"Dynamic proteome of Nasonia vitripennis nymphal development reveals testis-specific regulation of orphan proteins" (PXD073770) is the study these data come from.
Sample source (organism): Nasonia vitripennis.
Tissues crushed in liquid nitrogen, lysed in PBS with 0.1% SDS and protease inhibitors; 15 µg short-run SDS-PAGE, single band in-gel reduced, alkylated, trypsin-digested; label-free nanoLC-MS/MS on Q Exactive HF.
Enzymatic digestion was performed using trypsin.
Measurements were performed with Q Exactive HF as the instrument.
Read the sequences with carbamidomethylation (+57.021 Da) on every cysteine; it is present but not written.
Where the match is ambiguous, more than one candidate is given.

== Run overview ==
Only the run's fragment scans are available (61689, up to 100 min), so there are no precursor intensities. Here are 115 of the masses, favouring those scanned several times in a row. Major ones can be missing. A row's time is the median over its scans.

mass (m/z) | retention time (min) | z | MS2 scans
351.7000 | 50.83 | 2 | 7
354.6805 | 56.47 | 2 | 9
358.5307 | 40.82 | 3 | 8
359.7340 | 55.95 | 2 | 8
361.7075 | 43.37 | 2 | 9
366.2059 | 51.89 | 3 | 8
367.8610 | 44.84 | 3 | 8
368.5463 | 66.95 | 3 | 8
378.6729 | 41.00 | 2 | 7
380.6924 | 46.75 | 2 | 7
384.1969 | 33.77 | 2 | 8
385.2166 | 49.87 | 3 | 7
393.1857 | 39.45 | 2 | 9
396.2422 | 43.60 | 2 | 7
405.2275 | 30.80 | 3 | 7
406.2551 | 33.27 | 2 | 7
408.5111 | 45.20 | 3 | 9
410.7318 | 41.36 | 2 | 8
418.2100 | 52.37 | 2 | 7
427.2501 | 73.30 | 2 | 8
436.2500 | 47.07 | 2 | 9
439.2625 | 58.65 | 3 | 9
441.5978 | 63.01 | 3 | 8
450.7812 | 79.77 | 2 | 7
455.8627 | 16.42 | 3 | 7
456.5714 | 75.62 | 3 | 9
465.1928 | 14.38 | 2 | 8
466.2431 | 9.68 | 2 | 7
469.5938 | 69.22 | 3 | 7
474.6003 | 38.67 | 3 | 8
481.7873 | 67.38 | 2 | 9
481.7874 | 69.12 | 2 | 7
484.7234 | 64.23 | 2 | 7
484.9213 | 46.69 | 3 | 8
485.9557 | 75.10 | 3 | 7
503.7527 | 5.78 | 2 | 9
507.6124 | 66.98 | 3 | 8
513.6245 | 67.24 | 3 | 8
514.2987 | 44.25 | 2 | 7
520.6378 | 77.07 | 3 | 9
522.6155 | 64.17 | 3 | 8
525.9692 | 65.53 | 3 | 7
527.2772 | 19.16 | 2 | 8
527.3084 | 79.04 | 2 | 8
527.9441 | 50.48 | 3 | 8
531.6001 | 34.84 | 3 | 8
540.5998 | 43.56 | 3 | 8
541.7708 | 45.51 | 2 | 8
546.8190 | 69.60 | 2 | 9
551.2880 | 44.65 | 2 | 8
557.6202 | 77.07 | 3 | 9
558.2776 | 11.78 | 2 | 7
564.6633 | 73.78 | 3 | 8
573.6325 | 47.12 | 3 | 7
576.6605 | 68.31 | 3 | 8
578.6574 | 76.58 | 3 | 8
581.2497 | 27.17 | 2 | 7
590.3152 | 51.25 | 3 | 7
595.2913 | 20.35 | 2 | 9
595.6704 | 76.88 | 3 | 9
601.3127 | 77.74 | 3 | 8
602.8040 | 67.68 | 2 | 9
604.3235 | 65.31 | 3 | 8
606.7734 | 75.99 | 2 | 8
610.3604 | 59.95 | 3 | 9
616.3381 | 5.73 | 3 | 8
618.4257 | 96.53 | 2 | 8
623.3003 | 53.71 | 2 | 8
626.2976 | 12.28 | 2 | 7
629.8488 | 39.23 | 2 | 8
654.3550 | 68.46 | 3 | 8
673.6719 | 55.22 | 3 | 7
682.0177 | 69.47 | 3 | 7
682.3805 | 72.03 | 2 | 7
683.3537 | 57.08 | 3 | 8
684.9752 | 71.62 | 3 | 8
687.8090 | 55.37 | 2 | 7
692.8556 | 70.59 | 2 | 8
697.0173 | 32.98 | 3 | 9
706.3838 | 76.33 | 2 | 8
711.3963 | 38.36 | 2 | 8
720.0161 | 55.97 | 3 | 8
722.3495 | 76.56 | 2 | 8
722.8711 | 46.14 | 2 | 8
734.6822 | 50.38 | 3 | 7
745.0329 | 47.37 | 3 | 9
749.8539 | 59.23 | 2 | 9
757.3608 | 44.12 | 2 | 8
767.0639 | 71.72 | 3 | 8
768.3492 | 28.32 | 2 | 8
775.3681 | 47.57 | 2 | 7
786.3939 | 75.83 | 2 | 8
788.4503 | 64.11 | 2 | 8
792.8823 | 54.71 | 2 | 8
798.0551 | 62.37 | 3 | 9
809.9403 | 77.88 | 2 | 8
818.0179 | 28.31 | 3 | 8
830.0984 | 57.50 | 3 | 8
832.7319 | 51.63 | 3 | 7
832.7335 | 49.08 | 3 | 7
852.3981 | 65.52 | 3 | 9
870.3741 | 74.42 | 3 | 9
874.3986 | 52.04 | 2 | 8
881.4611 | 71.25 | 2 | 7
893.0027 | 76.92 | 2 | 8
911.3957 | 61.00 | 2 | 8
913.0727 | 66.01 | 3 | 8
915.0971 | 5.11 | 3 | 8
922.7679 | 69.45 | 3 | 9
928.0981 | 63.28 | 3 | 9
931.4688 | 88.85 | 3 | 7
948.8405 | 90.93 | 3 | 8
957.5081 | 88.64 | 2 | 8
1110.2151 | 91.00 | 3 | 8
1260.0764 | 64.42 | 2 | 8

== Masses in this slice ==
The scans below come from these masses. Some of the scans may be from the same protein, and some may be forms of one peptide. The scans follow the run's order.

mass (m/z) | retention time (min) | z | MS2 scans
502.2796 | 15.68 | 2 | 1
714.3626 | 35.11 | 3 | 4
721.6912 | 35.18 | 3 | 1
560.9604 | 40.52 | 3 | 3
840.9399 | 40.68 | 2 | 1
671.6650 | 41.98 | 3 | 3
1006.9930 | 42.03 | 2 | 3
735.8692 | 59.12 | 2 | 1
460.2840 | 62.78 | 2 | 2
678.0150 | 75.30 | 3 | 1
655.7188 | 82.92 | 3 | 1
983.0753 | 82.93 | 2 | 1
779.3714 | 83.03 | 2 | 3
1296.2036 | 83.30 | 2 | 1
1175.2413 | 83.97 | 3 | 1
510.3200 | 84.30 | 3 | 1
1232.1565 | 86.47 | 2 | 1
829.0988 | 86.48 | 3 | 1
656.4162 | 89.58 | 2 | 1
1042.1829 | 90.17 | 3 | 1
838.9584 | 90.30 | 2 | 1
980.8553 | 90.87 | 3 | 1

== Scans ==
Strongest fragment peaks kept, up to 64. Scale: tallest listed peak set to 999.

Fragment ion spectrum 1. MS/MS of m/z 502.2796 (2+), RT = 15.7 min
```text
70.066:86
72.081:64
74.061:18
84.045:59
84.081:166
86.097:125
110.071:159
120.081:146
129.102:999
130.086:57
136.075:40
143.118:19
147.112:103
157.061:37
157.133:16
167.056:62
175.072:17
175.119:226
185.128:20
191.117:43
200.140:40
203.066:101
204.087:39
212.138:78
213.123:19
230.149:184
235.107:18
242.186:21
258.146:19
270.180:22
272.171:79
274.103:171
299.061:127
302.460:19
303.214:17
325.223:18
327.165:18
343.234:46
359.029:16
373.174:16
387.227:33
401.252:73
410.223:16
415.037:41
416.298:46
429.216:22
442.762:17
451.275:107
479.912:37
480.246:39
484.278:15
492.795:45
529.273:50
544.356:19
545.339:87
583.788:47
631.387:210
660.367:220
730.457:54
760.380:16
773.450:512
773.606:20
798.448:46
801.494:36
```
Peak labels: 147.112 -> y1 +K | 303.214 -> y2 +R | 416.298 -> y3 +L | 544.356 -> y4 +Q | 631.387 -> y5 +S | 730.457 -> y6 +V | 801.494 -> y7 +A | 401.252 -> y7²⁺ | 203.066 -> b2 +SD | 274.103 -> b3 +A | 373.174 -> b4 +V | 129.102 -> y1-H2O | 130.086 -> y1-NH3 | 175.072 -> a2 | 258.146 -> internal AVS | 72.081 -> imm(V) | 84.045 -> imm(Q-NH3) | 84.081 -> imm(K-NH3) | 86.097 -> imm(L/I)
Suggested sequence: SDAVSQLRK
Probability correct: 99%
Source protein: Uncharacterized protein (A0A7M7G0T6)

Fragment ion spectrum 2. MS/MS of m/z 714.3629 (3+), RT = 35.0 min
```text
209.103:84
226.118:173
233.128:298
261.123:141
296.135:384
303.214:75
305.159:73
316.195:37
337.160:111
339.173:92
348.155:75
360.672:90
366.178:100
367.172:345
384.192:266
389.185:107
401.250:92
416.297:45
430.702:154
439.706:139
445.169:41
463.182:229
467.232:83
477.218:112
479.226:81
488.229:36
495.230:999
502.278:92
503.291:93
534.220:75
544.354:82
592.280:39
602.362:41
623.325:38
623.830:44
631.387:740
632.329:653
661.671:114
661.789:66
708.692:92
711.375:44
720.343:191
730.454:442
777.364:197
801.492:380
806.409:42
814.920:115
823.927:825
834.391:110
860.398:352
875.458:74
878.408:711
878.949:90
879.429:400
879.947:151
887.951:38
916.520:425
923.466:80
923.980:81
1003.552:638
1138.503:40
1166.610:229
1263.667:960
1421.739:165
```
Relative to scan 1, this peptide measures about 1137.52 Da heavier. Shared peaks include that scan's y2, y3, y4, y5, y6, y7 and y7²⁺.
Peak labels: 303.214 -> y2 +RK | 416.297 -> y3 +L | 544.354 -> y4 +Q | 631.387 -> y5 +S | 316.195 -> y5²⁺ | 730.454 -> y6 +V | 801.492 -> y7 +A | 401.250 -> y7²⁺ | 916.520 -> y8 +D | 1003.552 -> y9 +S | 502.278 -> y9²⁺ | 1166.610 -> y10 +Y | 1263.667 -> y11 +P | 632.329 -> y11²⁺ | 1421.739 -> y13 +GT | 711.375 -> y13²⁺ | 823.927 -> y15²⁺ +PQ | 887.951 -> y16²⁺ +Q | 923.466 -> y17²⁺ +A | 661.671 -> y18³⁺ +H | 296.135 -> b3 +TGH | 367.172 -> b4 +A | 495.230 -> b5 +Q | 592.280 -> b6 +P | 720.343 -> b7 +Q | 360.672 -> b7²⁺ | 777.364 -> b8 +G | 389.185 -> b8²⁺ | 878.408 -> b9 +T | 439.706 -> b9²⁺ | 488.229 -> b10²⁺ +P | 623.325 -> y11-H2O²⁺ | 623.830 -> y11-NH3²⁺ | 814.920 -> y15-H2O²⁺ | 878.949 -> y16-H2O²⁺ | 477.218 -> b5-H2O | 860.398 -> b9-H2O | 430.702 -> b9-H2O²⁺ | 479.226 -> b10-H2O²⁺ | 661.789 -> b13-H2O²⁺ | 467.232 -> a5 | 708.692 -> prec-NH3³⁺ | 209.103 -> internal HA | 226.118 -> internal QP | 233.128 -> internal PY-CO | 261.123 -> internal PY | 337.160 -> internal HAQ | 348.155 -> internal PYS | 463.182 -> internal PYSD | 534.220 -> internal PYSDA
Suggested sequence: TGHAQPQGTPYSDAVSQLRK
Probability correct: 99%
Source protein: Uncharacterized protein (A0A7M7G0T6)

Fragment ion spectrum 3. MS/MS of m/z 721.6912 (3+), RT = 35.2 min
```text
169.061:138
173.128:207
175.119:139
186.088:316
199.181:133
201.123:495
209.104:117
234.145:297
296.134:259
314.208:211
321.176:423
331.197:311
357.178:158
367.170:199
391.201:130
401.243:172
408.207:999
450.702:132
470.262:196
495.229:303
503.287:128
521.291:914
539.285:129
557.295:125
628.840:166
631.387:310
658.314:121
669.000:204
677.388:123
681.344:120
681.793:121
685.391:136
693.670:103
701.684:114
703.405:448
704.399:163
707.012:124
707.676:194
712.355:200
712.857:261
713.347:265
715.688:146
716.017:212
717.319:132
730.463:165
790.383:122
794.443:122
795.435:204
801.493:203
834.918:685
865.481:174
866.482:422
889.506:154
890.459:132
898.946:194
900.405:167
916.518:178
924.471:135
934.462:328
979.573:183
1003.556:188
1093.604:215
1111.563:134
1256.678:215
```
Peak labels: -
Suggested sequence: no peptide assigned

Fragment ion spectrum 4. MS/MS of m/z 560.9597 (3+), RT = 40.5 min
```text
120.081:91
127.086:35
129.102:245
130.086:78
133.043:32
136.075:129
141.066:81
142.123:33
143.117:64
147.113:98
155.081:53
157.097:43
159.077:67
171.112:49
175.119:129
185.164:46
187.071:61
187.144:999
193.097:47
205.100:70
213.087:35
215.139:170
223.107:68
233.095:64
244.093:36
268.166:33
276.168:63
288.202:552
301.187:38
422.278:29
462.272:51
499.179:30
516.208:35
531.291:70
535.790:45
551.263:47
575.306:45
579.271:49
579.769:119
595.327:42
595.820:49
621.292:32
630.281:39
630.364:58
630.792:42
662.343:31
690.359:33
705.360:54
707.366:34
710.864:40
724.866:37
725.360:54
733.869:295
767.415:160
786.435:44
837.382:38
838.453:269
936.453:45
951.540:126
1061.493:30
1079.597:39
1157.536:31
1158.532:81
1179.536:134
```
Peak labels: 175.119 -> y1 +R | 288.202 -> y2 +I | 531.291 -> y4 +QD | 630.364 -> y5 +V | 767.415 -> y6 +H | 838.453 -> y7 +A | 951.540 -> y8 +I | 1079.597 -> y9 +Q | 705.360 -> y12²⁺ +SDQ | 733.869 -> y13²⁺ +G | 215.139 -> b2 +TL | 595.327 -> y10-H2O²⁺ | 595.820 -> y10-NH3²⁺ | 724.866 -> y13-H2O²⁺ | 725.360 -> y13-NH3²⁺ | 187.144 -> a2 | 143.117 -> internal LG-CO | 171.112 -> internal LG | 244.093 -> internal DQ
Suggested sequence: TLGSDQQIAHVQDIR
Probability correct: 99%
Source protein: DAD domain-containing protein (A0A7M7M662)

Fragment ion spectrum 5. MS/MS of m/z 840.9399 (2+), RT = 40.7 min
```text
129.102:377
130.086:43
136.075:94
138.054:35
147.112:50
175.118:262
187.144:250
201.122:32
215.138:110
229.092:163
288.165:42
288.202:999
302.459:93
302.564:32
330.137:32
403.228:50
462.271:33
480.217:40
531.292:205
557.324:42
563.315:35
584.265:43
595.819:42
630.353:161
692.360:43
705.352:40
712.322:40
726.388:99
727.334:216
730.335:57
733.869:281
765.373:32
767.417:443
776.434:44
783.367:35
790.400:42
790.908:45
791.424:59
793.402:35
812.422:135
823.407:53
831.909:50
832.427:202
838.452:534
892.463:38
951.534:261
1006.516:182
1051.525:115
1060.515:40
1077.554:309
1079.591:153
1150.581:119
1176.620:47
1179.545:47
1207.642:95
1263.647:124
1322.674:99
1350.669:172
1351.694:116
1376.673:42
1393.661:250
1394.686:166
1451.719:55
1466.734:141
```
The same neutral mass as scan 4, at another charge and at about the same time. Recurring here: that scan's y4, y5, y6, y7, y8, y9, y12²⁺ and y13²⁺.
Peak labels: 175.118 -> y1 +R | 288.202 -> y2 +I | 403.228 -> y3 +D | 531.292 -> y4 +Q | 630.353 -> y5 +V | 767.417 -> y6 +H | 838.452 -> y7 +A | 951.534 -> y8 +I | 1079.591 -> y9 +Q | 1207.642 -> y10 +Q | 1322.674 -> y11 +D | 705.352 -> y12²⁺ +S | 1466.734 -> y13 +G | 733.869 -> y13²⁺ | 215.138 -> b2 +TL | 730.335 -> b7 | 1051.525 -> b10 +IAH | 1150.581 -> b11 +V | 1393.661 -> b13 +QD | 595.819 -> y10-NH3²⁺ | 584.265 -> b6-H2O | 712.322 -> b7-H2O | 187.144 -> a2 | 832.427 -> prec-NH3²⁺ | 480.217 -> internal HVQD
Suggested sequence: TLGSDQQIAHVQDIR
Probability correct: 99%
Source protein: DAD domain-containing protein (A0A7M7M662)

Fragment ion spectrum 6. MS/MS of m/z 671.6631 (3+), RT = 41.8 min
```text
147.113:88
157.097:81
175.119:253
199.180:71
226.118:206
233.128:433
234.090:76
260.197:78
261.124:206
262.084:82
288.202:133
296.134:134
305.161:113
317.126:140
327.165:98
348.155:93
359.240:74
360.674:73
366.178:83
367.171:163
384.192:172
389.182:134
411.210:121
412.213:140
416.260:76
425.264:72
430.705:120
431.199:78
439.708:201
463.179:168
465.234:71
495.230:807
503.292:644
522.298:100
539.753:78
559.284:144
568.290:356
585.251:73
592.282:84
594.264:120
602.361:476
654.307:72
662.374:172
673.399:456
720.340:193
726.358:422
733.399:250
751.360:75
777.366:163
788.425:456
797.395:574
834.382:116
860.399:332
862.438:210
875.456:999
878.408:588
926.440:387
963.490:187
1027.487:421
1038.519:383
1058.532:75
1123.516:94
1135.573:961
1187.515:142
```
Compared with scan 2, this peptide measures about 128.10 Da lighter. The peaks in common include that scan's b5, b6, b7, b7²⁺, b8, b8²⁺, b9 and b9²⁺. Shifted by that mass: that scan's y2 to 175.119 (y1 here), y3 to 288.202 (y2 here), y4 to 416.260 (y3 here), y5 to 503.292 (y4 here), y6 to 602.361 (y5 here).
Peak labels: 175.119 -> y1 +R | 288.202 -> y2 +L | 416.260 -> y3 +Q | 503.292 -> y4 +S | 602.361 -> y5 +V | 673.399 -> y6 +A | 788.425 -> y7 +D | 875.456 -> y8 +S | 1038.519 -> y9 +Y | 1135.573 -> y10 +P | 568.290 -> y10²⁺ | 296.134 -> b3 +TGH | 367.171 -> b4 +A | 495.230 -> b5 +Q | 592.282 -> b6 +P | 720.340 -> b7 +Q | 360.674 -> b7²⁺ | 777.366 -> b8 +G | 389.182 -> b8²⁺ | 878.408 -> b9 +T | 439.708 -> b9²⁺ | 559.284 -> y10-H2O²⁺ | 751.360 -> y14-NH3²⁺ | 860.399 -> b9-H2O | 430.705 -> b9-H2O²⁺ | 431.199 -> b9-NH3²⁺ | 226.118 -> internal QP | 233.128 -> internal PY-CO | 261.124 -> internal PY | 348.155 -> internal PYS | 463.179 -> internal PYSD
Suggested sequence: TGHAQPQGTPYSDAVSQLR
Probability correct: 99%
Source protein: Uncharacterized protein (A0A7M7G0T6)

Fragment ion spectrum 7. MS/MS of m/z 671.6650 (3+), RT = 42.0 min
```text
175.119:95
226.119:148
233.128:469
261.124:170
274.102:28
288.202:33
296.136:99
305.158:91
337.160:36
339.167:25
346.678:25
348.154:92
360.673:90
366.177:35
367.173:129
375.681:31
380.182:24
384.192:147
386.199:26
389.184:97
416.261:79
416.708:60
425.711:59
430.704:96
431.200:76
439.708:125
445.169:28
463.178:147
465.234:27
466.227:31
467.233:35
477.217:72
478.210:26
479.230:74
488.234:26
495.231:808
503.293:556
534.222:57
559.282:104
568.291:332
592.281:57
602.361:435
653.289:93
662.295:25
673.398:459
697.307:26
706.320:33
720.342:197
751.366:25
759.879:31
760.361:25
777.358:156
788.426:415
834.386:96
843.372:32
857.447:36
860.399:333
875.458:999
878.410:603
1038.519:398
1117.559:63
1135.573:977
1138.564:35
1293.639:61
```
The same precursor as scan 6 and at about the same time. Shared peaks include that scan's y4, y5, y6, y7, y8, y9, y10 and y10²⁺.
Peak labels: 175.119 -> y1 +R | 288.202 -> y2 +L | 416.261 -> y3 +Q | 503.293 -> y4 +S | 602.361 -> y5 +V | 673.398 -> y6 +A | 788.426 -> y7 +D | 875.458 -> y8 +S | 1038.519 -> y9 +Y | 1135.573 -> y10 +P | 568.291 -> y10²⁺ | 1293.639 -> y12 +GT | 759.879 -> y14²⁺ +PQ | 296.136 -> b3 +TGH | 367.173 -> b4 +A | 495.231 -> b5 +Q | 592.281 -> b6 +P | 720.342 -> b7 +Q | 360.673 -> b7²⁺ | 777.358 -> b8 +G | 389.184 -> b8²⁺ | 878.410 -> b9 +T | 439.708 -> b9²⁺ | 488.234 -> b10²⁺ +P | 706.320 -> b14²⁺ | 386.199 -> y7-NH3²⁺ | 857.447 -> y8-H2O | 1117.559 -> y10-H2O | 559.282 -> y10-H2O²⁺ | 751.366 -> y14-NH3²⁺ | 477.217 -> b5-H2O | 478.210 -> b5-NH3 | 380.182 -> b8-H2O²⁺ | 860.399 -> b9-H2O | 430.704 -> b9-H2O²⁺ | 431.200 -> b9-NH3²⁺ | 479.230 -> b10-H2O²⁺ | 697.307 -> b14-H2O²⁺ | 467.233 -> a5 | 226.119 -> internal QP | 233.128 -> internal PY-CO | 261.124 -> internal PY | 274.102 -> internal SDA | 337.160 -> internal HAQ | 348.154 -> internal PYS | 463.178 -> internal PYSD | 534.222 -> internal PYSDA
Suggested sequence: TGHAQPQGTPYSDAVSQLR
Probability correct: 99%
Source protein: Uncharacterized protein (A0A7M7G0T6)

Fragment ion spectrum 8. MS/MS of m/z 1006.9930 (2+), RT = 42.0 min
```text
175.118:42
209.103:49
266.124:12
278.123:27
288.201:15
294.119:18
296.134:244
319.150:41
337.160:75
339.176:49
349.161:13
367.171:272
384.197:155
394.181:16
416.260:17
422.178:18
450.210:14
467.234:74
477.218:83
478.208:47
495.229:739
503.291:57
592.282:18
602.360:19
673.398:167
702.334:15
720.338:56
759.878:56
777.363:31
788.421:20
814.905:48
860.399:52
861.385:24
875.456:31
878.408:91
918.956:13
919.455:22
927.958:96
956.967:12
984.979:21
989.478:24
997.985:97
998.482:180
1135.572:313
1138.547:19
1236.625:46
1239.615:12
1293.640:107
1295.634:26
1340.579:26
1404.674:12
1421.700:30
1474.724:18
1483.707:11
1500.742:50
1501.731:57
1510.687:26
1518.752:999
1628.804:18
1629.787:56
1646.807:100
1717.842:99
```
Same neutral mass as scan 7, at another charge and at about the same time. The peaks in common include that scan's y4, y5, y6, y7, y8, y10, y12 and y14²⁺.
Peak labels: 175.118 -> y1 +R | 288.201 -> y2 +L | 416.260 -> y3 +Q | 503.291 -> y4 +S | 602.360 -> y5 +V | 673.398 -> y6 +A | 788.421 -> y7 +D | 875.456 -> y8 +S | 1135.572 -> y10 +PY | 1236.625 -> y11 +T | 1293.640 -> y12 +G | 1421.700 -> y13 +Q | 1518.752 -> y14 +P | 759.878 -> y14²⁺ | 1646.807 -> y15 +Q | 1717.842 -> y16 +A | 927.958 -> y17²⁺ +H | 296.134 -> b3 +TGH | 367.171 -> b4 +A | 495.229 -> b5 +Q | 592.282 -> b6 +P | 720.338 -> b7 +Q | 777.363 -> b8 +G | 878.408 -> b9 +T | 1340.579 -> b13 | 1510.687 -> b15 +AV | 1404.674 -> y13-NH3 | 1500.742 -> y14-H2O | 1501.731 -> y14-NH3 | 1628.804 -> y15-H2O | 1629.787 -> y15-NH3 | 814.905 -> y15-H2O²⁺ | 918.956 -> y17-H2O²⁺ | 278.123 -> b3-H2O | 349.161 -> b4-H2O | 477.218 -> b5-H2O | 478.208 -> b5-NH3 | 702.334 -> b7-H2O | 860.399 -> b9-H2O | 861.385 -> b9-NH3 | 339.176 -> a4 | 467.234 -> a5 | 997.985 -> prec-H2O²⁺ | 998.482 -> prec-NH3²⁺ | 209.103 -> internal HA | 266.124 -> internal GHA | 337.160 -> internal HAQ | 394.181 -> internal GHAQ | 919.455 -> y17-H2O²⁺ M+1
Suggested sequence: TGHAQPQGTPYSDAVSQLR
Probability correct: 99%
Source protein: Uncharacterized protein (A0A7M7G0T6)

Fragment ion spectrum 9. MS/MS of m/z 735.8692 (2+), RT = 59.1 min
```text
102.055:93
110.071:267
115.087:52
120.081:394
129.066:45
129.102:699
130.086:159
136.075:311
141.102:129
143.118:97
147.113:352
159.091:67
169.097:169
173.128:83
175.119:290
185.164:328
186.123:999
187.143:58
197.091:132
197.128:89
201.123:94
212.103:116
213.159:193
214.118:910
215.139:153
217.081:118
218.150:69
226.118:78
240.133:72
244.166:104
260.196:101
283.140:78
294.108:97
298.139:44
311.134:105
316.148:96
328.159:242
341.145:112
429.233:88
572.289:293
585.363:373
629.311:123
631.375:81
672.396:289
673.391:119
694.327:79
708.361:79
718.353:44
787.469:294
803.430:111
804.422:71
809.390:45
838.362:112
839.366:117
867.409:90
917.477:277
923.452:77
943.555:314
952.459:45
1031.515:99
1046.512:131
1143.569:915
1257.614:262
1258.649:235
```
Peak labels: 147.113 -> y1 +K | 260.196 -> y2 +L | 585.363 -> y5 +PDL | 672.396 -> y6 +S | 803.430 -> y7 +M | 917.477 -> y8 +N | 1046.512 -> y9 +E | 1143.569 -> y10 +P | 572.289 -> y10²⁺ | 1257.614 -> y11 +N | 629.311 -> y11²⁺ | 214.118 -> b2 +NV | 328.159 -> b3 +N | 129.102 -> y1-H2O | 130.086 -> y1-NH3 | 197.091 -> b2-NH3 | 311.134 -> b3-NH3 | 186.123 -> a2 | 212.103 -> internal NP | 341.145 -> internal NPE | 102.055 -> imm(E)
Suggested sequence: NVNPENMSPDLLK
Probability correct: 99%
Source protein: DAD domain-containing protein (A0A7M7M662)

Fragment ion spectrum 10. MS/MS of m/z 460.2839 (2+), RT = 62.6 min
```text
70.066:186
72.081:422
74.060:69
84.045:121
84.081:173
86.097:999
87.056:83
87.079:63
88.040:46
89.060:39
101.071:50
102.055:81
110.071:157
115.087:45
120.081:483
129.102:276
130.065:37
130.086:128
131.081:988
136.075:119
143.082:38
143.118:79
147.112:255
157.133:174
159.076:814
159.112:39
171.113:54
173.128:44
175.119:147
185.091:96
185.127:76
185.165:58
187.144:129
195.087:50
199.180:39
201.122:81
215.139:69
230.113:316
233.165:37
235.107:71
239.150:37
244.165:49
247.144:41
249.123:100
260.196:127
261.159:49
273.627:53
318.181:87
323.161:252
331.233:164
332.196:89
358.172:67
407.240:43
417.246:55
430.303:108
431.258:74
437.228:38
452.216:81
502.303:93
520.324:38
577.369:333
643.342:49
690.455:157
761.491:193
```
Peak labels: 147.112 -> y1 +K | 260.196 -> y2 +L | 331.233 -> y3 +A | 430.303 -> y4 +V | 577.369 -> y5 +F | 690.455 -> y6 +L | 761.491 -> y7 +A | 159.076 -> b2 +SA | 230.113 -> b3 +A | 129.102 -> y1-H2O | 130.086 -> y1-NH3 | 131.081 -> a2 | 115.087 -> internal AA-CO | 143.082 -> internal AA | 143.118 -> internal VA-CO | 157.133 -> internal AL-CO | 171.113 -> internal VA | 185.127 -> internal AL | 233.165 -> internal LF-CO | 247.144 -> internal FV | 261.159 -> internal LF | 318.181 -> internal FVA | 332.196 -> internal ALF | 72.081 -> imm(V) | 84.081 -> imm(K-NH3) | 86.097 -> imm(L/I) | 120.081 -> imm(F)
Suggested sequence: SAALFVALK
Probability correct: 99%
Source protein: DAD domain-containing protein (A0A7M7M662)

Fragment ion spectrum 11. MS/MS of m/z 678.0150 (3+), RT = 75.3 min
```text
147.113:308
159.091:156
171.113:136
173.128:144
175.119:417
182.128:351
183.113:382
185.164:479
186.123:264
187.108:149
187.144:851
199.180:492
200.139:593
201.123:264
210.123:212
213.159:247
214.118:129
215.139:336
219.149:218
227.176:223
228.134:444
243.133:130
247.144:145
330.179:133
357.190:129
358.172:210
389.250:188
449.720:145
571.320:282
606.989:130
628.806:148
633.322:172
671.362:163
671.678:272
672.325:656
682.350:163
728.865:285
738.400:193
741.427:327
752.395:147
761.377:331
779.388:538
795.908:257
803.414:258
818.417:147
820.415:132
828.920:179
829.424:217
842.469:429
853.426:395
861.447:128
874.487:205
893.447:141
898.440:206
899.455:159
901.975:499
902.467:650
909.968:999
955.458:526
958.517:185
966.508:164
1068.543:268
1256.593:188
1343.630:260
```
Peak labels: 175.119 -> y1 +R | 389.250 -> y3 +IT | 633.322 -> y5 +ED | 761.377 -> y6 +Q | 898.440 -> y7 +H | 449.720 -> y7²⁺ | 955.458 -> y8 +G | 1068.543 -> y9 +L | 1256.593 -> y11 +GM | 628.806 -> y11²⁺ | 1343.630 -> y12 +S | 672.325 -> y12²⁺ | 728.865 -> y13²⁺ +L | 779.388 -> y14²⁺ +T | 828.920 -> y15²⁺ +V | 228.134 -> b2 +QV | 186.123 -> y3-H2O²⁺ | 820.415 -> y15-NH3²⁺ | 893.447 -> y16-H2O²⁺ | 210.123 -> b2-H2O | 357.190 -> b3-H2O | 358.172 -> b3-NH3 | 200.139 -> a2 | 671.678 -> prec-H2O³⁺ | 171.113 -> internal LG | 173.128 -> internal VT-CO | 183.113 -> internal VT-H2O | 187.144 -> internal TL-CO | 201.123 -> internal VT | 215.139 -> internal TL | 219.149 -> internal VF-CO | 247.144 -> internal VF | 829.424 -> y15²⁺ M+1
Suggested sequence: QVFVTLSGMLGHQEDITR picked at isotope +1
Probability correct: 99%
Source protein: DAD domain-containing protein (A0A7M7M662)

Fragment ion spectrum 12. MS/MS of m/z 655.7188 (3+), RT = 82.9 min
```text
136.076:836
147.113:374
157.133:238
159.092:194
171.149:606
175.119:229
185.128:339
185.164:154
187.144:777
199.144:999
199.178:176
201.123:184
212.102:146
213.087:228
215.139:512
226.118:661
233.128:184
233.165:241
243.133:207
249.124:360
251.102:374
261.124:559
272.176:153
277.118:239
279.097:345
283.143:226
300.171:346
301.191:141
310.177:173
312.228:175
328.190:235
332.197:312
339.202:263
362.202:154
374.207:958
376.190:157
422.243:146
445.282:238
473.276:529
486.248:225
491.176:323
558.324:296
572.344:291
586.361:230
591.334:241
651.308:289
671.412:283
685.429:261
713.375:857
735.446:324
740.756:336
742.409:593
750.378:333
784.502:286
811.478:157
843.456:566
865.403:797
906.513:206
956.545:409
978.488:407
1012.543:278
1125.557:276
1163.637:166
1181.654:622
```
Peak labels: 147.113 -> y1 +K | 362.202 -> y3 +NT | 558.324 -> y5 +PV | 328.190 -> y6²⁺ +P | 742.409 -> y7 +S | 843.456 -> y8 +T | 956.545 -> y9 +L | 1181.654 -> y11 +PQ | 591.334 -> y11²⁺ | 199.144 -> b2 +VV | 312.228 -> b3 +L | 572.344 -> b5 +PY | 685.429 -> b6 +L | 784.502 -> b7 +V | 1163.637 -> y11-H2O | 171.149 -> a2 | 339.202 -> internal PQL | 374.207 -> internal LPY | 473.276 -> internal VLPY | 136.076 -> imm(Y)
Suggested sequence: VVLPYLVPQLTSPPVNTK
Probability correct: 99%
Source protein: DAD domain-containing protein (A0A7M7M662)
Probable second peptide in the scan: LAFLDVEAFER (2+, m/z 655.34): 175.119 -> y1 | 185.128 -> b2 | 332.197 -> b3 | 445.282 -> b4 | 651.308 -> y5 | 750.378 -> y6 | 865.403 -> y7 | 978.488 -> y8 | 1125.557 -> y9

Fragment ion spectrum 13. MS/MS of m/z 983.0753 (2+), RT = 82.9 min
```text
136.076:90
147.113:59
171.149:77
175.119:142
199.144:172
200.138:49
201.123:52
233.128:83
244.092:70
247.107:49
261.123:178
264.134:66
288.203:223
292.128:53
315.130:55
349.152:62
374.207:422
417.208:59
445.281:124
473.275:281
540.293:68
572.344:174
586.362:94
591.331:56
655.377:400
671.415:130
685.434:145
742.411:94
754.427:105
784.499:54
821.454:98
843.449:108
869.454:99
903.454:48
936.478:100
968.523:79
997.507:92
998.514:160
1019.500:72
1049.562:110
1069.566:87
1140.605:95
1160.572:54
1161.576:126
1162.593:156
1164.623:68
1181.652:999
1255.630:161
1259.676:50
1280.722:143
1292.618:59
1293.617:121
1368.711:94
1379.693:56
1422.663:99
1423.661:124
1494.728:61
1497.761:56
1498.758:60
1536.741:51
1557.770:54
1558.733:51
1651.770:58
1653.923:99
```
Same neutral mass as scan 12, at another charge and at about the same time. Recurring here: scan 12's b2, b5, b6, b7, y1, y7, y11 and y11²⁺.
Peak labels: 147.113 -> y1 +K | 655.377 -> y6 | 742.411 -> y7 +S | 1181.652 -> y11 | 591.331 -> y11²⁺ | 1280.722 -> y12 +V | 1653.923 -> y15 +PYL | 199.144 -> b2 +VV | 572.344 -> b5 +LPY | 685.434 -> b6 +L | 784.499 -> b7 +V | 1164.623 -> y11-NH3 | 171.149 -> a2 | 374.207 -> internal LPY | 473.275 -> internal VLPY | 136.076 -> imm(Y)
Suggested sequence: VVLPYLVPQLTSPPVNTK
Probability correct: 99%
Source protein: DAD domain-containing protein (A0A7M7M662)

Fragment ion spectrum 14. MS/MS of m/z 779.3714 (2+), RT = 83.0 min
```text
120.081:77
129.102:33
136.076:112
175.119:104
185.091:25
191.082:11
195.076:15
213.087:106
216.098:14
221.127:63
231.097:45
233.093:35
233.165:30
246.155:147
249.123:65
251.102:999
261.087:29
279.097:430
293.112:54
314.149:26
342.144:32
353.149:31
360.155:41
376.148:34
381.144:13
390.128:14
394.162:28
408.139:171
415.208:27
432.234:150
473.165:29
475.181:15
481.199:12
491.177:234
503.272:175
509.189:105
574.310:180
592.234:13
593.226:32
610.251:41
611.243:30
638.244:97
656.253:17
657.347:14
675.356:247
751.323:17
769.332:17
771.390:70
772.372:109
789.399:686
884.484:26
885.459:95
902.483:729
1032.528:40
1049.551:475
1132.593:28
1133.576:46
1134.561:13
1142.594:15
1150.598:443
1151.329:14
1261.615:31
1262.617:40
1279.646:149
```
Peak labels: 175.119 -> y1 +R | 246.155 -> y2 +A | 432.234 -> y3 +W | 503.272 -> y4 +A | 574.310 -> y5 +A | 675.356 -> y6 +T | 789.399 -> y7 +N | 902.483 -> y8 +L | 1049.551 -> y9 +F | 1150.598 -> y10 +T | 1279.646 -> y11 +E | 279.097 -> b2 +DY | 408.139 -> b3 +E | 509.189 -> b4 +T | 656.253 -> b5 +F | 769.332 -> b6 +L | 415.208 -> y3-NH3 | 657.347 -> y6-H2O | 771.390 -> y7-H2O | 772.372 -> y7-NH3 | 885.459 -> y8-NH3 | 1032.528 -> y9-NH3 | 1132.593 -> y10-H2O | 1133.576 -> y10-NH3 | 1262.617 -> y11-NH3 | 261.087 -> b2-H2O | 390.128 -> b3-H2O | 491.177 -> b4-H2O | 638.244 -> b5-H2O | 751.323 -> b6-H2O | 251.102 -> a2 | 213.087 -> internal ET-H2O | 216.098 -> internal NT | 221.127 -> internal TF-CO | 231.097 -> internal ET | 249.123 -> internal TF | 293.112 -> internal YE | 376.148 -> internal YET-H2O | 394.162 -> internal YET | 120.081 -> imm(F) | 136.076 -> imm(Y)
Suggested sequence: DYETFLNTAAWAR
Probability correct: 99%
Source protein: Uncharacterized protein (A0A7M7G0T6)

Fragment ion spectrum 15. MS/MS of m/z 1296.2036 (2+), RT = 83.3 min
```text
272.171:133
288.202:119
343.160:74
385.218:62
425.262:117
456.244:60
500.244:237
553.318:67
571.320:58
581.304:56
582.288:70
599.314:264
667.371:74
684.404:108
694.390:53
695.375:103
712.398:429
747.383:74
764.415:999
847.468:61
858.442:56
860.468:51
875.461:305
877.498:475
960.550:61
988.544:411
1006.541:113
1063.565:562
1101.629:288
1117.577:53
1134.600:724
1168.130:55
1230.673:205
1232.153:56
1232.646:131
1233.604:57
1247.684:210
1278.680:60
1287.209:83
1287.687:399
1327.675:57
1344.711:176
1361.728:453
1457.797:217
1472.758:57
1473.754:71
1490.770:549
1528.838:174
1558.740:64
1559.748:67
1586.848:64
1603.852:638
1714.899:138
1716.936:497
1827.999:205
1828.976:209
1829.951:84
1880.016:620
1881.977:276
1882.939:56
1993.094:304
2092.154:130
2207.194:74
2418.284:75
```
Peak labels: 288.202 -> y2 +LR | 425.262 -> y3 +H | 553.318 -> y4 +Q | 764.415 -> y6 +PN | 877.498 -> y7 +L | 1006.541 -> y8 +E | 1063.565 -> y9 +G | 1134.600 -> y10 +A | 1247.684 -> y11 +I | 1361.728 -> y12 +N | 1490.770 -> y13 +E | 1603.852 -> y14 +L | 1716.936 -> y15 +L | 1880.016 -> y16 +Y | 1993.094 -> y17 +I | 2092.154 -> y18 +V | 2207.194 -> y19 +D | 1168.130 -> y20²⁺ +Q | 1232.153 -> y21²⁺ +Q | 385.218 -> b3 +KQQ | 500.244 -> b4 +D | 599.314 -> b5 +V | 712.398 -> b6 +I | 875.461 -> b7 +Y | 988.544 -> b8 +L | 1101.629 -> b9 +L | 1230.673 -> b10 +E | 1344.711 -> b11 +N | 1457.797 -> b12 +I | 1528.838 -> b13 +A | 1714.899 -> b15 +GE | 1827.999 -> b16 +L | 747.383 -> y6-NH3 | 860.468 -> y7-NH3 | 1117.577 -> y10-NH3 | 1472.758 -> y13-H2O | 1473.754 -> y13-NH3 | 581.304 -> b5-H2O | 582.288 -> b5-NH3 | 694.390 -> b6-H2O | 695.375 -> b6-NH3 | 858.442 -> b7-NH3 | 571.320 -> a5 | 684.404 -> a6 | 847.468 -> a7 | 960.550 -> a8 | 1287.687 -> prec-NH3²⁺ | 343.160 -> internal QDV | 456.244 -> internal QDVI | 1232.646 -> y21²⁺ M+1
Suggested sequence: KQQDVIYLLENIAGELPNQHLR
Probability correct: 99%
Source protein: Uncharacterized protein (A0A7M7G0T6)

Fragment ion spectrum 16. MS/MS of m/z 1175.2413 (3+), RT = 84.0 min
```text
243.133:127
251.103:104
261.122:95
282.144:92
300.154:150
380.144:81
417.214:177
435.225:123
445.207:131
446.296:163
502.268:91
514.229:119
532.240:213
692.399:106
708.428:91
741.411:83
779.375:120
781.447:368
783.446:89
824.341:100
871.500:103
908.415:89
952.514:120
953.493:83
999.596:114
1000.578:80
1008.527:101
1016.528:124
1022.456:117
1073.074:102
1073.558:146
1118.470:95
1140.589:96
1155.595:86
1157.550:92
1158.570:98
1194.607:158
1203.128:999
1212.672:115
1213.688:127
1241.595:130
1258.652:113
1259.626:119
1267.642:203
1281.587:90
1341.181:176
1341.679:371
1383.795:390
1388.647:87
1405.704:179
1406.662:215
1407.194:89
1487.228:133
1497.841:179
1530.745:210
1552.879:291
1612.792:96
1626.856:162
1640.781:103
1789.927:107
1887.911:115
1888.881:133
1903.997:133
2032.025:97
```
Peak labels: 446.296 -> y4 | 708.428 -> y6 +YV | 871.500 -> y7 +Y | 999.596 -> y8 +K | 1383.795 -> y12 | 692.399 -> y12²⁺ | 1497.841 -> y13 +N | 1626.856 -> y14 +E | 1789.927 -> y15 +Y | 1903.997 -> y16 +N | 2032.025 -> y17 +Q | 1016.528 -> y17²⁺ | 1073.074 -> y18²⁺ +L | 1203.128 -> y20²⁺ +PY | 1267.642 -> y21²⁺ +E | 1341.181 -> y22²⁺ +F | 1405.704 -> y23²⁺ +E | 1487.228 -> y24²⁺ +Y | 1530.745 -> y25²⁺ +S | 1640.781 -> y27²⁺ +GY | 243.133 -> b2 +EI | 300.154 -> b3 +G | 1118.470 -> b9 | 1194.607 -> y20-NH3²⁺ | 1258.652 -> y21-H2O²⁺ | 282.144 -> b3-H2O | 445.207 -> b4-H2O | 532.240 -> b5-H2O | 824.341 -> b7-H2O | 251.103 -> internal YS | 261.122 -> internal PY | 380.144 -> internal SYE | 502.268 -> internal PYLQ | 779.375 -> internal PYLQNY | 1341.679 -> y22²⁺ M+1
Suggested sequence: EIGYSYEFEPYLQNYENPSTVKYYVSLVK picked at isotope +1
Probability correct: 99%
Source protein: Uncharacterized protein (A0A7M7G0T6)

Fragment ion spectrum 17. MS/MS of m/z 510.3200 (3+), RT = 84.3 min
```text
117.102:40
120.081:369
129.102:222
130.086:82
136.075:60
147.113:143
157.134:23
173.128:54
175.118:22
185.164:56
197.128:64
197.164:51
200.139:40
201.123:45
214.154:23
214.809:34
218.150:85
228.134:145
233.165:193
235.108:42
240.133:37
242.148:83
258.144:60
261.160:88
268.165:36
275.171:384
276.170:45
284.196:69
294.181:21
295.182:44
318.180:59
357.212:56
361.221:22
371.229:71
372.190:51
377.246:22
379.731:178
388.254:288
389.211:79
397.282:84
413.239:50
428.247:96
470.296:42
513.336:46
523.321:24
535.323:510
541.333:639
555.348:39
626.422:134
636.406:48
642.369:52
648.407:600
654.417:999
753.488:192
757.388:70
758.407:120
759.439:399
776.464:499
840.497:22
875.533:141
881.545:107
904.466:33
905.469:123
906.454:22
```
Peak labels: 147.113 -> y1 +K | 218.150 -> y2 +A | 275.171 -> y3 +G | 388.254 -> y4 +L | 535.323 -> y5 +F | 268.165 -> y5²⁺ | 648.407 -> y6 +I | 776.464 -> y7 +Q | 875.533 -> y8 +V | 636.406 -> y12²⁺ | 258.144 -> b2 +KE | 357.212 -> b3 +V | 428.247 -> b4 +A | 541.333 -> b5 +L | 654.417 -> b6 +L | 753.488 -> b7 +V | 377.246 -> b7²⁺ | 881.545 -> b8 +Q | 129.102 -> y1-H2O | 130.086 -> y1-NH3 | 200.139 -> y2-H2O | 201.123 -> y2-NH3 | 371.229 -> y4-NH3 | 759.439 -> y7-NH3 | 240.133 -> b2-H2O | 523.321 -> b5-H2O | 513.336 -> a5 | 626.422 -> a6 | 214.154 -> internal QI-CO | 228.134 -> internal VQ | 233.165 -> internal IF-CO | 242.148 -> internal QI | 261.160 -> internal IF | 284.196 -> internal VAL | 318.180 -> internal FLG | 397.282 -> internal VALL | 413.239 -> internal EVAL | 120.081 -> imm(F)
Suggested sequence: KEVALLVQIFLGAK
Probability correct: 99%
Source protein: Uncharacterized protein (A0A7M7G0T6)

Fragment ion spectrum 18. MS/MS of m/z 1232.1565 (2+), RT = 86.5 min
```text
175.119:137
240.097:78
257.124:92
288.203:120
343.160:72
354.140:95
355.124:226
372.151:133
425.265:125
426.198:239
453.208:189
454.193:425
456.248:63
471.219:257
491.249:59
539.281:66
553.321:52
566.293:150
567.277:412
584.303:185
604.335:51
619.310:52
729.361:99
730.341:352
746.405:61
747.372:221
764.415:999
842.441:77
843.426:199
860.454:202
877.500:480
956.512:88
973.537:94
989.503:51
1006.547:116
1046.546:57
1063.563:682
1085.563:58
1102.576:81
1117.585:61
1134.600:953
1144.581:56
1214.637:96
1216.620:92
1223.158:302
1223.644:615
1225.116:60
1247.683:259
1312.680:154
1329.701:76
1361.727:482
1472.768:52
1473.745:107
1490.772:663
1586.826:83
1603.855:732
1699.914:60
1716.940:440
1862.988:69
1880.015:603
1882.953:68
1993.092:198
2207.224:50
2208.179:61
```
Compared with scan 15, the neutral mass is about 128.09 Da lighter. Shared peaks include that scan's y10, y11, y12, y13, y14, y15, y16 and y17. Shifted by that mass: scan 15's b3 to 257.124 (b2 here), b4 to 372.151 (b3 here), b5 to 471.219 (b4 here), b6 to 584.303 (b5 here), b7 to 747.372 (b6 here).
Peak labels: 175.119 -> y1 +R | 288.203 -> y2 +L | 425.265 -> y3 +H | 553.321 -> y4 +Q | 764.415 -> y6 +PN | 877.500 -> y7 +L | 1006.547 -> y8 +E | 1063.563 -> y9 +G | 1134.600 -> y10 +A | 1247.683 -> y11 +I | 1361.727 -> y12 +N | 1490.772 -> y13 +E | 1603.855 -> y14 +L | 1716.940 -> y15 +L | 1880.015 -> y16 +Y | 1993.092 -> y17 +I | 257.124 -> b2 +QQ | 372.151 -> b3 +D | 471.219 -> b4 +V | 584.303 -> b5 +I | 747.372 -> b6 +Y | 860.454 -> b7 +L | 973.537 -> b8 +L | 1102.576 -> b9 +E | 1216.620 -> b10 +N | 1329.701 -> b11 +I | 1046.546 -> y9-NH3 | 1117.585 -> y10-NH3 | 1472.768 -> y13-H2O | 1473.745 -> y13-NH3 | 1862.988 -> y16-NH3 | 240.097 -> b2-NH3 | 354.140 -> b3-H2O | 355.124 -> b3-NH3 | 453.208 -> b4-H2O | 454.193 -> b4-NH3 | 566.293 -> b5-H2O | 567.277 -> b5-NH3 | 729.361 -> b6-H2O | 730.341 -> b6-NH3 | 842.441 -> b7-H2O | 843.426 -> b7-NH3 | 956.512 -> b8-NH3 | 1085.563 -> b9-NH3 | 1312.680 -> b11-NH3 | 1223.158 -> prec-H2O²⁺ | 1223.644 -> prec-NH3²⁺ | 343.160 -> internal QDV | 456.248 -> internal QDVI | 491.249 -> internal DVIY
Suggested sequence: QQDVIYLLENIAGELPNQHLR
Probability correct: 99%
Source protein: Uncharacterized protein (A0A7M7G0T6)

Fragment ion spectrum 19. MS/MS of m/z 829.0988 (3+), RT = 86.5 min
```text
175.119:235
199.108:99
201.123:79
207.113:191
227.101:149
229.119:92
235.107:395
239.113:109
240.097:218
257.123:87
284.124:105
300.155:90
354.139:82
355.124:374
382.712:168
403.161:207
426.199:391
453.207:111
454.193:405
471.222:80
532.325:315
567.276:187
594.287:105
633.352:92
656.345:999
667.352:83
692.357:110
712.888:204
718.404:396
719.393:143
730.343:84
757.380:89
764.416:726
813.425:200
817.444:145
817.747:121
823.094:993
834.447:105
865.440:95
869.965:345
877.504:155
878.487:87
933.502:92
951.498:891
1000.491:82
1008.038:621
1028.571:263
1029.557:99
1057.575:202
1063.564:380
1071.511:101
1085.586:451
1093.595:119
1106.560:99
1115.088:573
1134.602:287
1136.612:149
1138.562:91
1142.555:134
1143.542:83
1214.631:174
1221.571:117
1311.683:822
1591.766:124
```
Relative to scan 18, this peptide measures about 21.98 Da heavier. Recurring here: that scan's b2, b4, y1, y6, y7, y9 and y10.
Peak labels: 175.119 -> y1 +R | 764.416 -> y6 | 382.712 -> y6²⁺ | 877.504 -> y7 +L | 1063.564 -> y9 +GE | 1134.602 -> y10 +A | 813.425 -> y14²⁺ | 869.965 -> y15²⁺ +L | 951.498 -> y16²⁺ +Y | 1008.038 -> y17²⁺ +I | 1057.575 -> y18²⁺ +V | 1115.088 -> y19²⁺ +D | 257.123 -> b2 +QQ | 471.222 -> b4 +DV | 239.113 -> b2-H2O | 240.097 -> b2-NH3 | 354.139 -> b3-H2O | 355.124 -> b3-NH3 | 453.207 -> b4-H2O | 454.193 -> b4-NH3 | 567.276 -> b5-NH3 | 730.343 -> b6-NH3 | 1106.560 -> b9-H2O | 1221.571 -> b10-NH3 | 1591.766 -> b14-NH3 | 823.094 -> prec-H2O³⁺ | 300.155 -> internal GEL
Suggested sequence: QQDVIYLLENIAGELPNQHLR, carrying a sodium ion in place of a proton (+21.982 Da) at an undetermined site
Probability correct: 90%
Source protein: Uncharacterized protein (A0A7M7G0T6)

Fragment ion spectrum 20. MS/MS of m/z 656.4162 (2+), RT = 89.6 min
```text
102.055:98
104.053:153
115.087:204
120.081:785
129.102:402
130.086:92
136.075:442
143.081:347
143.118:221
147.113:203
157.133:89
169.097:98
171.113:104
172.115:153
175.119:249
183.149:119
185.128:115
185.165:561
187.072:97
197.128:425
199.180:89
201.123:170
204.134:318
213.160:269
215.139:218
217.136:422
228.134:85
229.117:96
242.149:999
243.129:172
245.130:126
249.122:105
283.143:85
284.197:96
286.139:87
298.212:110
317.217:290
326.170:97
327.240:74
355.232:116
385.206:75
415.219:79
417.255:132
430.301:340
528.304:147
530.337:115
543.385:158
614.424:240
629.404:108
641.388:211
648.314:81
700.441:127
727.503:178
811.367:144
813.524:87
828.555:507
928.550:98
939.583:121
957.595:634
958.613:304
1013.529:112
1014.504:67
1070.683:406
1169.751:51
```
Peak labels: 147.113 -> y1 +K | 204.134 -> y2 +G | 317.217 -> y3 +L | 430.301 -> y4 +L | 543.385 -> y5 +I | 614.424 -> y6 +A | 727.503 -> y7 +L | 828.555 -> y8 +T | 957.595 -> y9 +E | 1070.683 -> y10 +L | 1169.751 -> y11 +V | 143.081 -> b2 +AA | 242.149 -> b3 +V | 355.232 -> b4 +L | 129.102 -> y1-H2O | 130.086 -> y1-NH3 | 939.583 -> y9-H2O | 115.087 -> a2 | 327.240 -> a4 | 284.197 -> internal AVL | 298.212 -> internal LAI | 415.219 -> internal ETLA | 102.055 -> imm(E)
Suggested sequence: AAVLETLAILLGK
Probability correct: 99%
Source protein: DAD domain-containing protein (A0A7M7M662)

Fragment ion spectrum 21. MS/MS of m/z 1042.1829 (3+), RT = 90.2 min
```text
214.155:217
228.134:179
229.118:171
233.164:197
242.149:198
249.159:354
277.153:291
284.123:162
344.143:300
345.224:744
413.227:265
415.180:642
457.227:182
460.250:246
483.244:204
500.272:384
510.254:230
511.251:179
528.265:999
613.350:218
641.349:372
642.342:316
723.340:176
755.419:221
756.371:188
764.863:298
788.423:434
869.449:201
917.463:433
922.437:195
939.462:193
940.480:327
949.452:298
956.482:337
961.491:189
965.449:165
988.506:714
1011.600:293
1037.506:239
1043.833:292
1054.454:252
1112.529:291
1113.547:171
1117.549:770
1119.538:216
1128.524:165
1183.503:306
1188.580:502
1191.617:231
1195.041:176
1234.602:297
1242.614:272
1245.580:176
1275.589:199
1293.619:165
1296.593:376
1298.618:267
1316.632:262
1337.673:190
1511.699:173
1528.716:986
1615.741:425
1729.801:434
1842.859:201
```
Peak labels: 345.224 -> y3 +GLR | 460.250 -> y4 +D | 788.423 -> y7 +NTL | 917.463 -> y8 +E | 988.506 -> y9 +A | 1117.549 -> y10 +E | 1188.580 -> y11 +A | 1316.632 -> y12 +Q | 1528.716 -> y14 +PD | 764.863 -> y14²⁺ | 1615.741 -> y15 +S | 1729.801 -> y16 +N | 1842.859 -> y17 +L | 1242.614 -> y23²⁺ | 415.180 -> b4 | 528.265 -> b5 +I | 641.349 -> b6 +L | 940.480 -> b9 +PAM | 1298.618 -> y12-H2O | 1511.699 -> y14-NH3 | 510.254 -> b5-H2O | 500.272 -> a5 | 613.350 -> a6 | 214.155 -> internal QL-CO | 228.134 -> internal LN | 229.118 -> internal LD | 242.149 -> internal QL | 344.143 -> internal LDD | 457.227 -> internal LDDI
Suggested sequence: ALDDILPAMLTQLNSPDQAEAENTLDGLR
Probability correct: 99%
Source protein: DAD domain-containing protein (A0A7M7M662)

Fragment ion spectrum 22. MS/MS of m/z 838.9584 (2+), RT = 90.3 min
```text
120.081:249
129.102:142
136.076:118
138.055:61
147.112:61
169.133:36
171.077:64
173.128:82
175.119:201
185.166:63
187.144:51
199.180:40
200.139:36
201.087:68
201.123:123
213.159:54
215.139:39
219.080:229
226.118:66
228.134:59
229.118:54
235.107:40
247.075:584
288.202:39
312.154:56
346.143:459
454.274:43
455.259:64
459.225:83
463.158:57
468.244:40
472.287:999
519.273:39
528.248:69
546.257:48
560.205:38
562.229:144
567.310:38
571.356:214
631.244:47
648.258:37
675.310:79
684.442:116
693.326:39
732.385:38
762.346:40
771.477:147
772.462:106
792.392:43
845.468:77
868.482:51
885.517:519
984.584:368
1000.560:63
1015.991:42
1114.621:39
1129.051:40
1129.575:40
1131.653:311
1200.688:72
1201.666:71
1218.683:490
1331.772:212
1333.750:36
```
Peak labels: 175.119 -> y1 +R | 472.287 -> y4 +PTV | 571.356 -> y5 +V | 684.442 -> y6 +L | 771.477 -> y7 +S | 885.517 -> y8 +N | 984.584 -> y9 +V | 1131.653 -> y10 +F | 1218.683 -> y11 +S | 1331.772 -> y12 +L | 247.075 -> b2 +DM | 346.143 -> b3 +V | 459.225 -> b4 +L | 546.257 -> b5 +S | 693.326 -> b6 +F | 792.392 -> b7 +V | 454.274 -> y4-H2O | 455.259 -> y4-NH3 | 868.482 -> y8-NH3 | 1114.621 -> y10-NH3 | 1201.666 -> y11-NH3 | 528.248 -> b5-H2O | 675.310 -> b6-H2O | 219.080 -> a2 | 173.128 -> internal LS-CO | 185.166 -> internal VL-CO | 201.123 -> internal LS | 213.159 -> internal VL | 235.107 -> internal SF | 120.081 -> imm(F)
Suggested sequence: DMVLSFVNSLVPTVR
Probability correct: 99%
Source protein: DAD domain-containing protein (A0A7M7M662)

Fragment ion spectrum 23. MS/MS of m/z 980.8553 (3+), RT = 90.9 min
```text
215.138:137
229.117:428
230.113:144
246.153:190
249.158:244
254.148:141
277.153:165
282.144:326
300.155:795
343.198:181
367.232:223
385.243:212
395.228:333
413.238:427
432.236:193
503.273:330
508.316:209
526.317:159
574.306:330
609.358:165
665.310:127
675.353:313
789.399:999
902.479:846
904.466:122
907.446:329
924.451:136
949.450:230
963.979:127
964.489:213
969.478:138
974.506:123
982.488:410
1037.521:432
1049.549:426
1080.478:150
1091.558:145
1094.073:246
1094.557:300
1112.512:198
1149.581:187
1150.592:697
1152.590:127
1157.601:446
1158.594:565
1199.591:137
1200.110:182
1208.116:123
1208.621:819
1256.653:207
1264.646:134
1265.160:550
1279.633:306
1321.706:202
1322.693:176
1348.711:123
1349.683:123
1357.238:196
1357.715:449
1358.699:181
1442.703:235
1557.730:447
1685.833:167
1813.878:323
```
Against scan 14, this peptide measures about 1382.82 Da heavier. Shared peaks include that scan's y4, y5, y6, y7, y8, y9, y10 and y11.
Peak labels: 246.153 -> y2 +AR | 432.236 -> y3 +W | 503.273 -> y4 +A | 574.306 -> y5 +A | 675.353 -> y6 +T | 789.399 -> y7 +N | 902.479 -> y8 +L | 1049.549 -> y9 +F | 1150.592 -> y10 +T | 1279.633 -> y11 +E | 1442.703 -> y12 +Y | 1557.730 -> y13 +D | 1685.833 -> y14 +K | 1813.878 -> y16 +GA | 907.446 -> y16²⁺ | 963.979 -> y17²⁺ +L | 1037.521 -> y18²⁺ +F | 1094.073 -> y19²⁺ +I | 1158.594 -> y20²⁺ +Q[Deamidated] | 1208.116 -> y21²⁺ +V | 1264.646 -> y22²⁺ +L | 229.117 -> b2 +EV | 300.155 -> b3 +A | 413.238 -> b4 +L | 526.317 -> b5 +L | 1149.581 -> y20-H2O²⁺ | 1199.591 -> y21-NH3²⁺ | 282.144 -> b3-H2O | 395.228 -> b4-H2O | 508.316 -> b5-H2O | 385.243 -> a4 | 964.489 -> y17²⁺ M+1
Suggested sequence: EVALLVQ[Deamidated]IFLGAKDYETFLNTAAWAR
Probability correct: 90%
Source protein: Uncharacterized protein (A0A7M7G0T6)

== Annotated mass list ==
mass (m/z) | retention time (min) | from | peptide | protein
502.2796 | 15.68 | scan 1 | SDAVSQLRK | Uncharacterized protein (A0A7M7G0T6)
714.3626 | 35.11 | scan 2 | TGHAQPQGTPYSDAVSQLRK | Uncharacterized protein (A0A7M7G0T6)
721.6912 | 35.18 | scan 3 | unassigned | -
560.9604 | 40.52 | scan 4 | TLGSDQQIAHVQDIR | DAD domain-containing protein (A0A7M7M662)
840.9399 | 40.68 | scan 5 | TLGSDQQIAHVQDIR | DAD domain-containing protein (A0A7M7M662)
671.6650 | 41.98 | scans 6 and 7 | TGHAQPQGTPYSDAVSQLR | Uncharacterized protein (A0A7M7G0T6)
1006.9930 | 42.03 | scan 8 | TGHAQPQGTPYSDAVSQLR | Uncharacterized protein (A0A7M7G0T6)
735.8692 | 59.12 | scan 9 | NVNPENMSPDLLK | DAD domain-containing protein (A0A7M7M662)
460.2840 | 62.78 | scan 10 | SAALFVALK | DAD domain-containing protein (A0A7M7M662)
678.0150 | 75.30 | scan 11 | QVFVTLSGMLGHQEDITR picked at isotope +1 | DAD domain-containing protein (A0A7M7M662)
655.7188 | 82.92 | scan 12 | VVLPYLVPQLTSPPVNTK | DAD domain-containing protein (A0A7M7M662)
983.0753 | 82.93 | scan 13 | VVLPYLVPQLTSPPVNTK | DAD domain-containing protein (A0A7M7M662)
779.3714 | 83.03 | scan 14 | DYETFLNTAAWAR | Uncharacterized protein (A0A7M7G0T6)
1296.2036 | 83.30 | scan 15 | KQQDVIYLLENIAGELPNQHLR | Uncharacterized protein (A0A7M7G0T6)
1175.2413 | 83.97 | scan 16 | EIGYSYEFEPYLQNYENPSTVKYYVSLVK picked at isotope +1 | Uncharacterized protein (A0A7M7G0T6)
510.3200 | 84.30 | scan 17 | KEVALLVQIFLGAK | Uncharacterized protein (A0A7M7G0T6)
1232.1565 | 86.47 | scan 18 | QQDVIYLLENIAGELPNQHLR | Uncharacterized protein (A0A7M7G0T6)
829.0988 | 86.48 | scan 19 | QQDVIYLLENIAGELPNQHLR + a sodium ion in place of a proton (+21.982 Da) (site open) | Uncharacterized protein (A0A7M7G0T6)
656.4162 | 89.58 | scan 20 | AAVLETLAILLGK | DAD domain-containing protein (A0A7M7M662)
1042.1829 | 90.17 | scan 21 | ALDDILPAMLTQLNSPDQAEAENTLDGLR | DAD domain-containing protein (A0A7M7M662)
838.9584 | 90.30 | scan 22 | DMVLSFVNSLVPTVR | DAD domain-containing protein (A0A7M7M662)
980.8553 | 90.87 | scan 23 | EVALLVQ[Deamidated]IFLGAKDYETFLNTAAWAR | Uncharacterized protein (A0A7M7G0T6)

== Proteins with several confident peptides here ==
- Scans 1, 2, 6, 7, 8, 14, 15, 16, 17, 18, 19 and 23: 9 peptides of Uncharacterized protein (A0A7M7G0T6). These scans cover residues 38-134 of its 877 residues.
- Scans 4, 5, 9, 10, 11, 12, 13, 20, 21 and 22: 8 peptides of DAD domain-containing protein (A0A7M7M662). These scans cover residues 1978-1992, 2021-2049, 2058-2075, 2205-2219, 2307-2319, 2409-2426, 2469-2477 and 2562-2574 of its 2655 residues.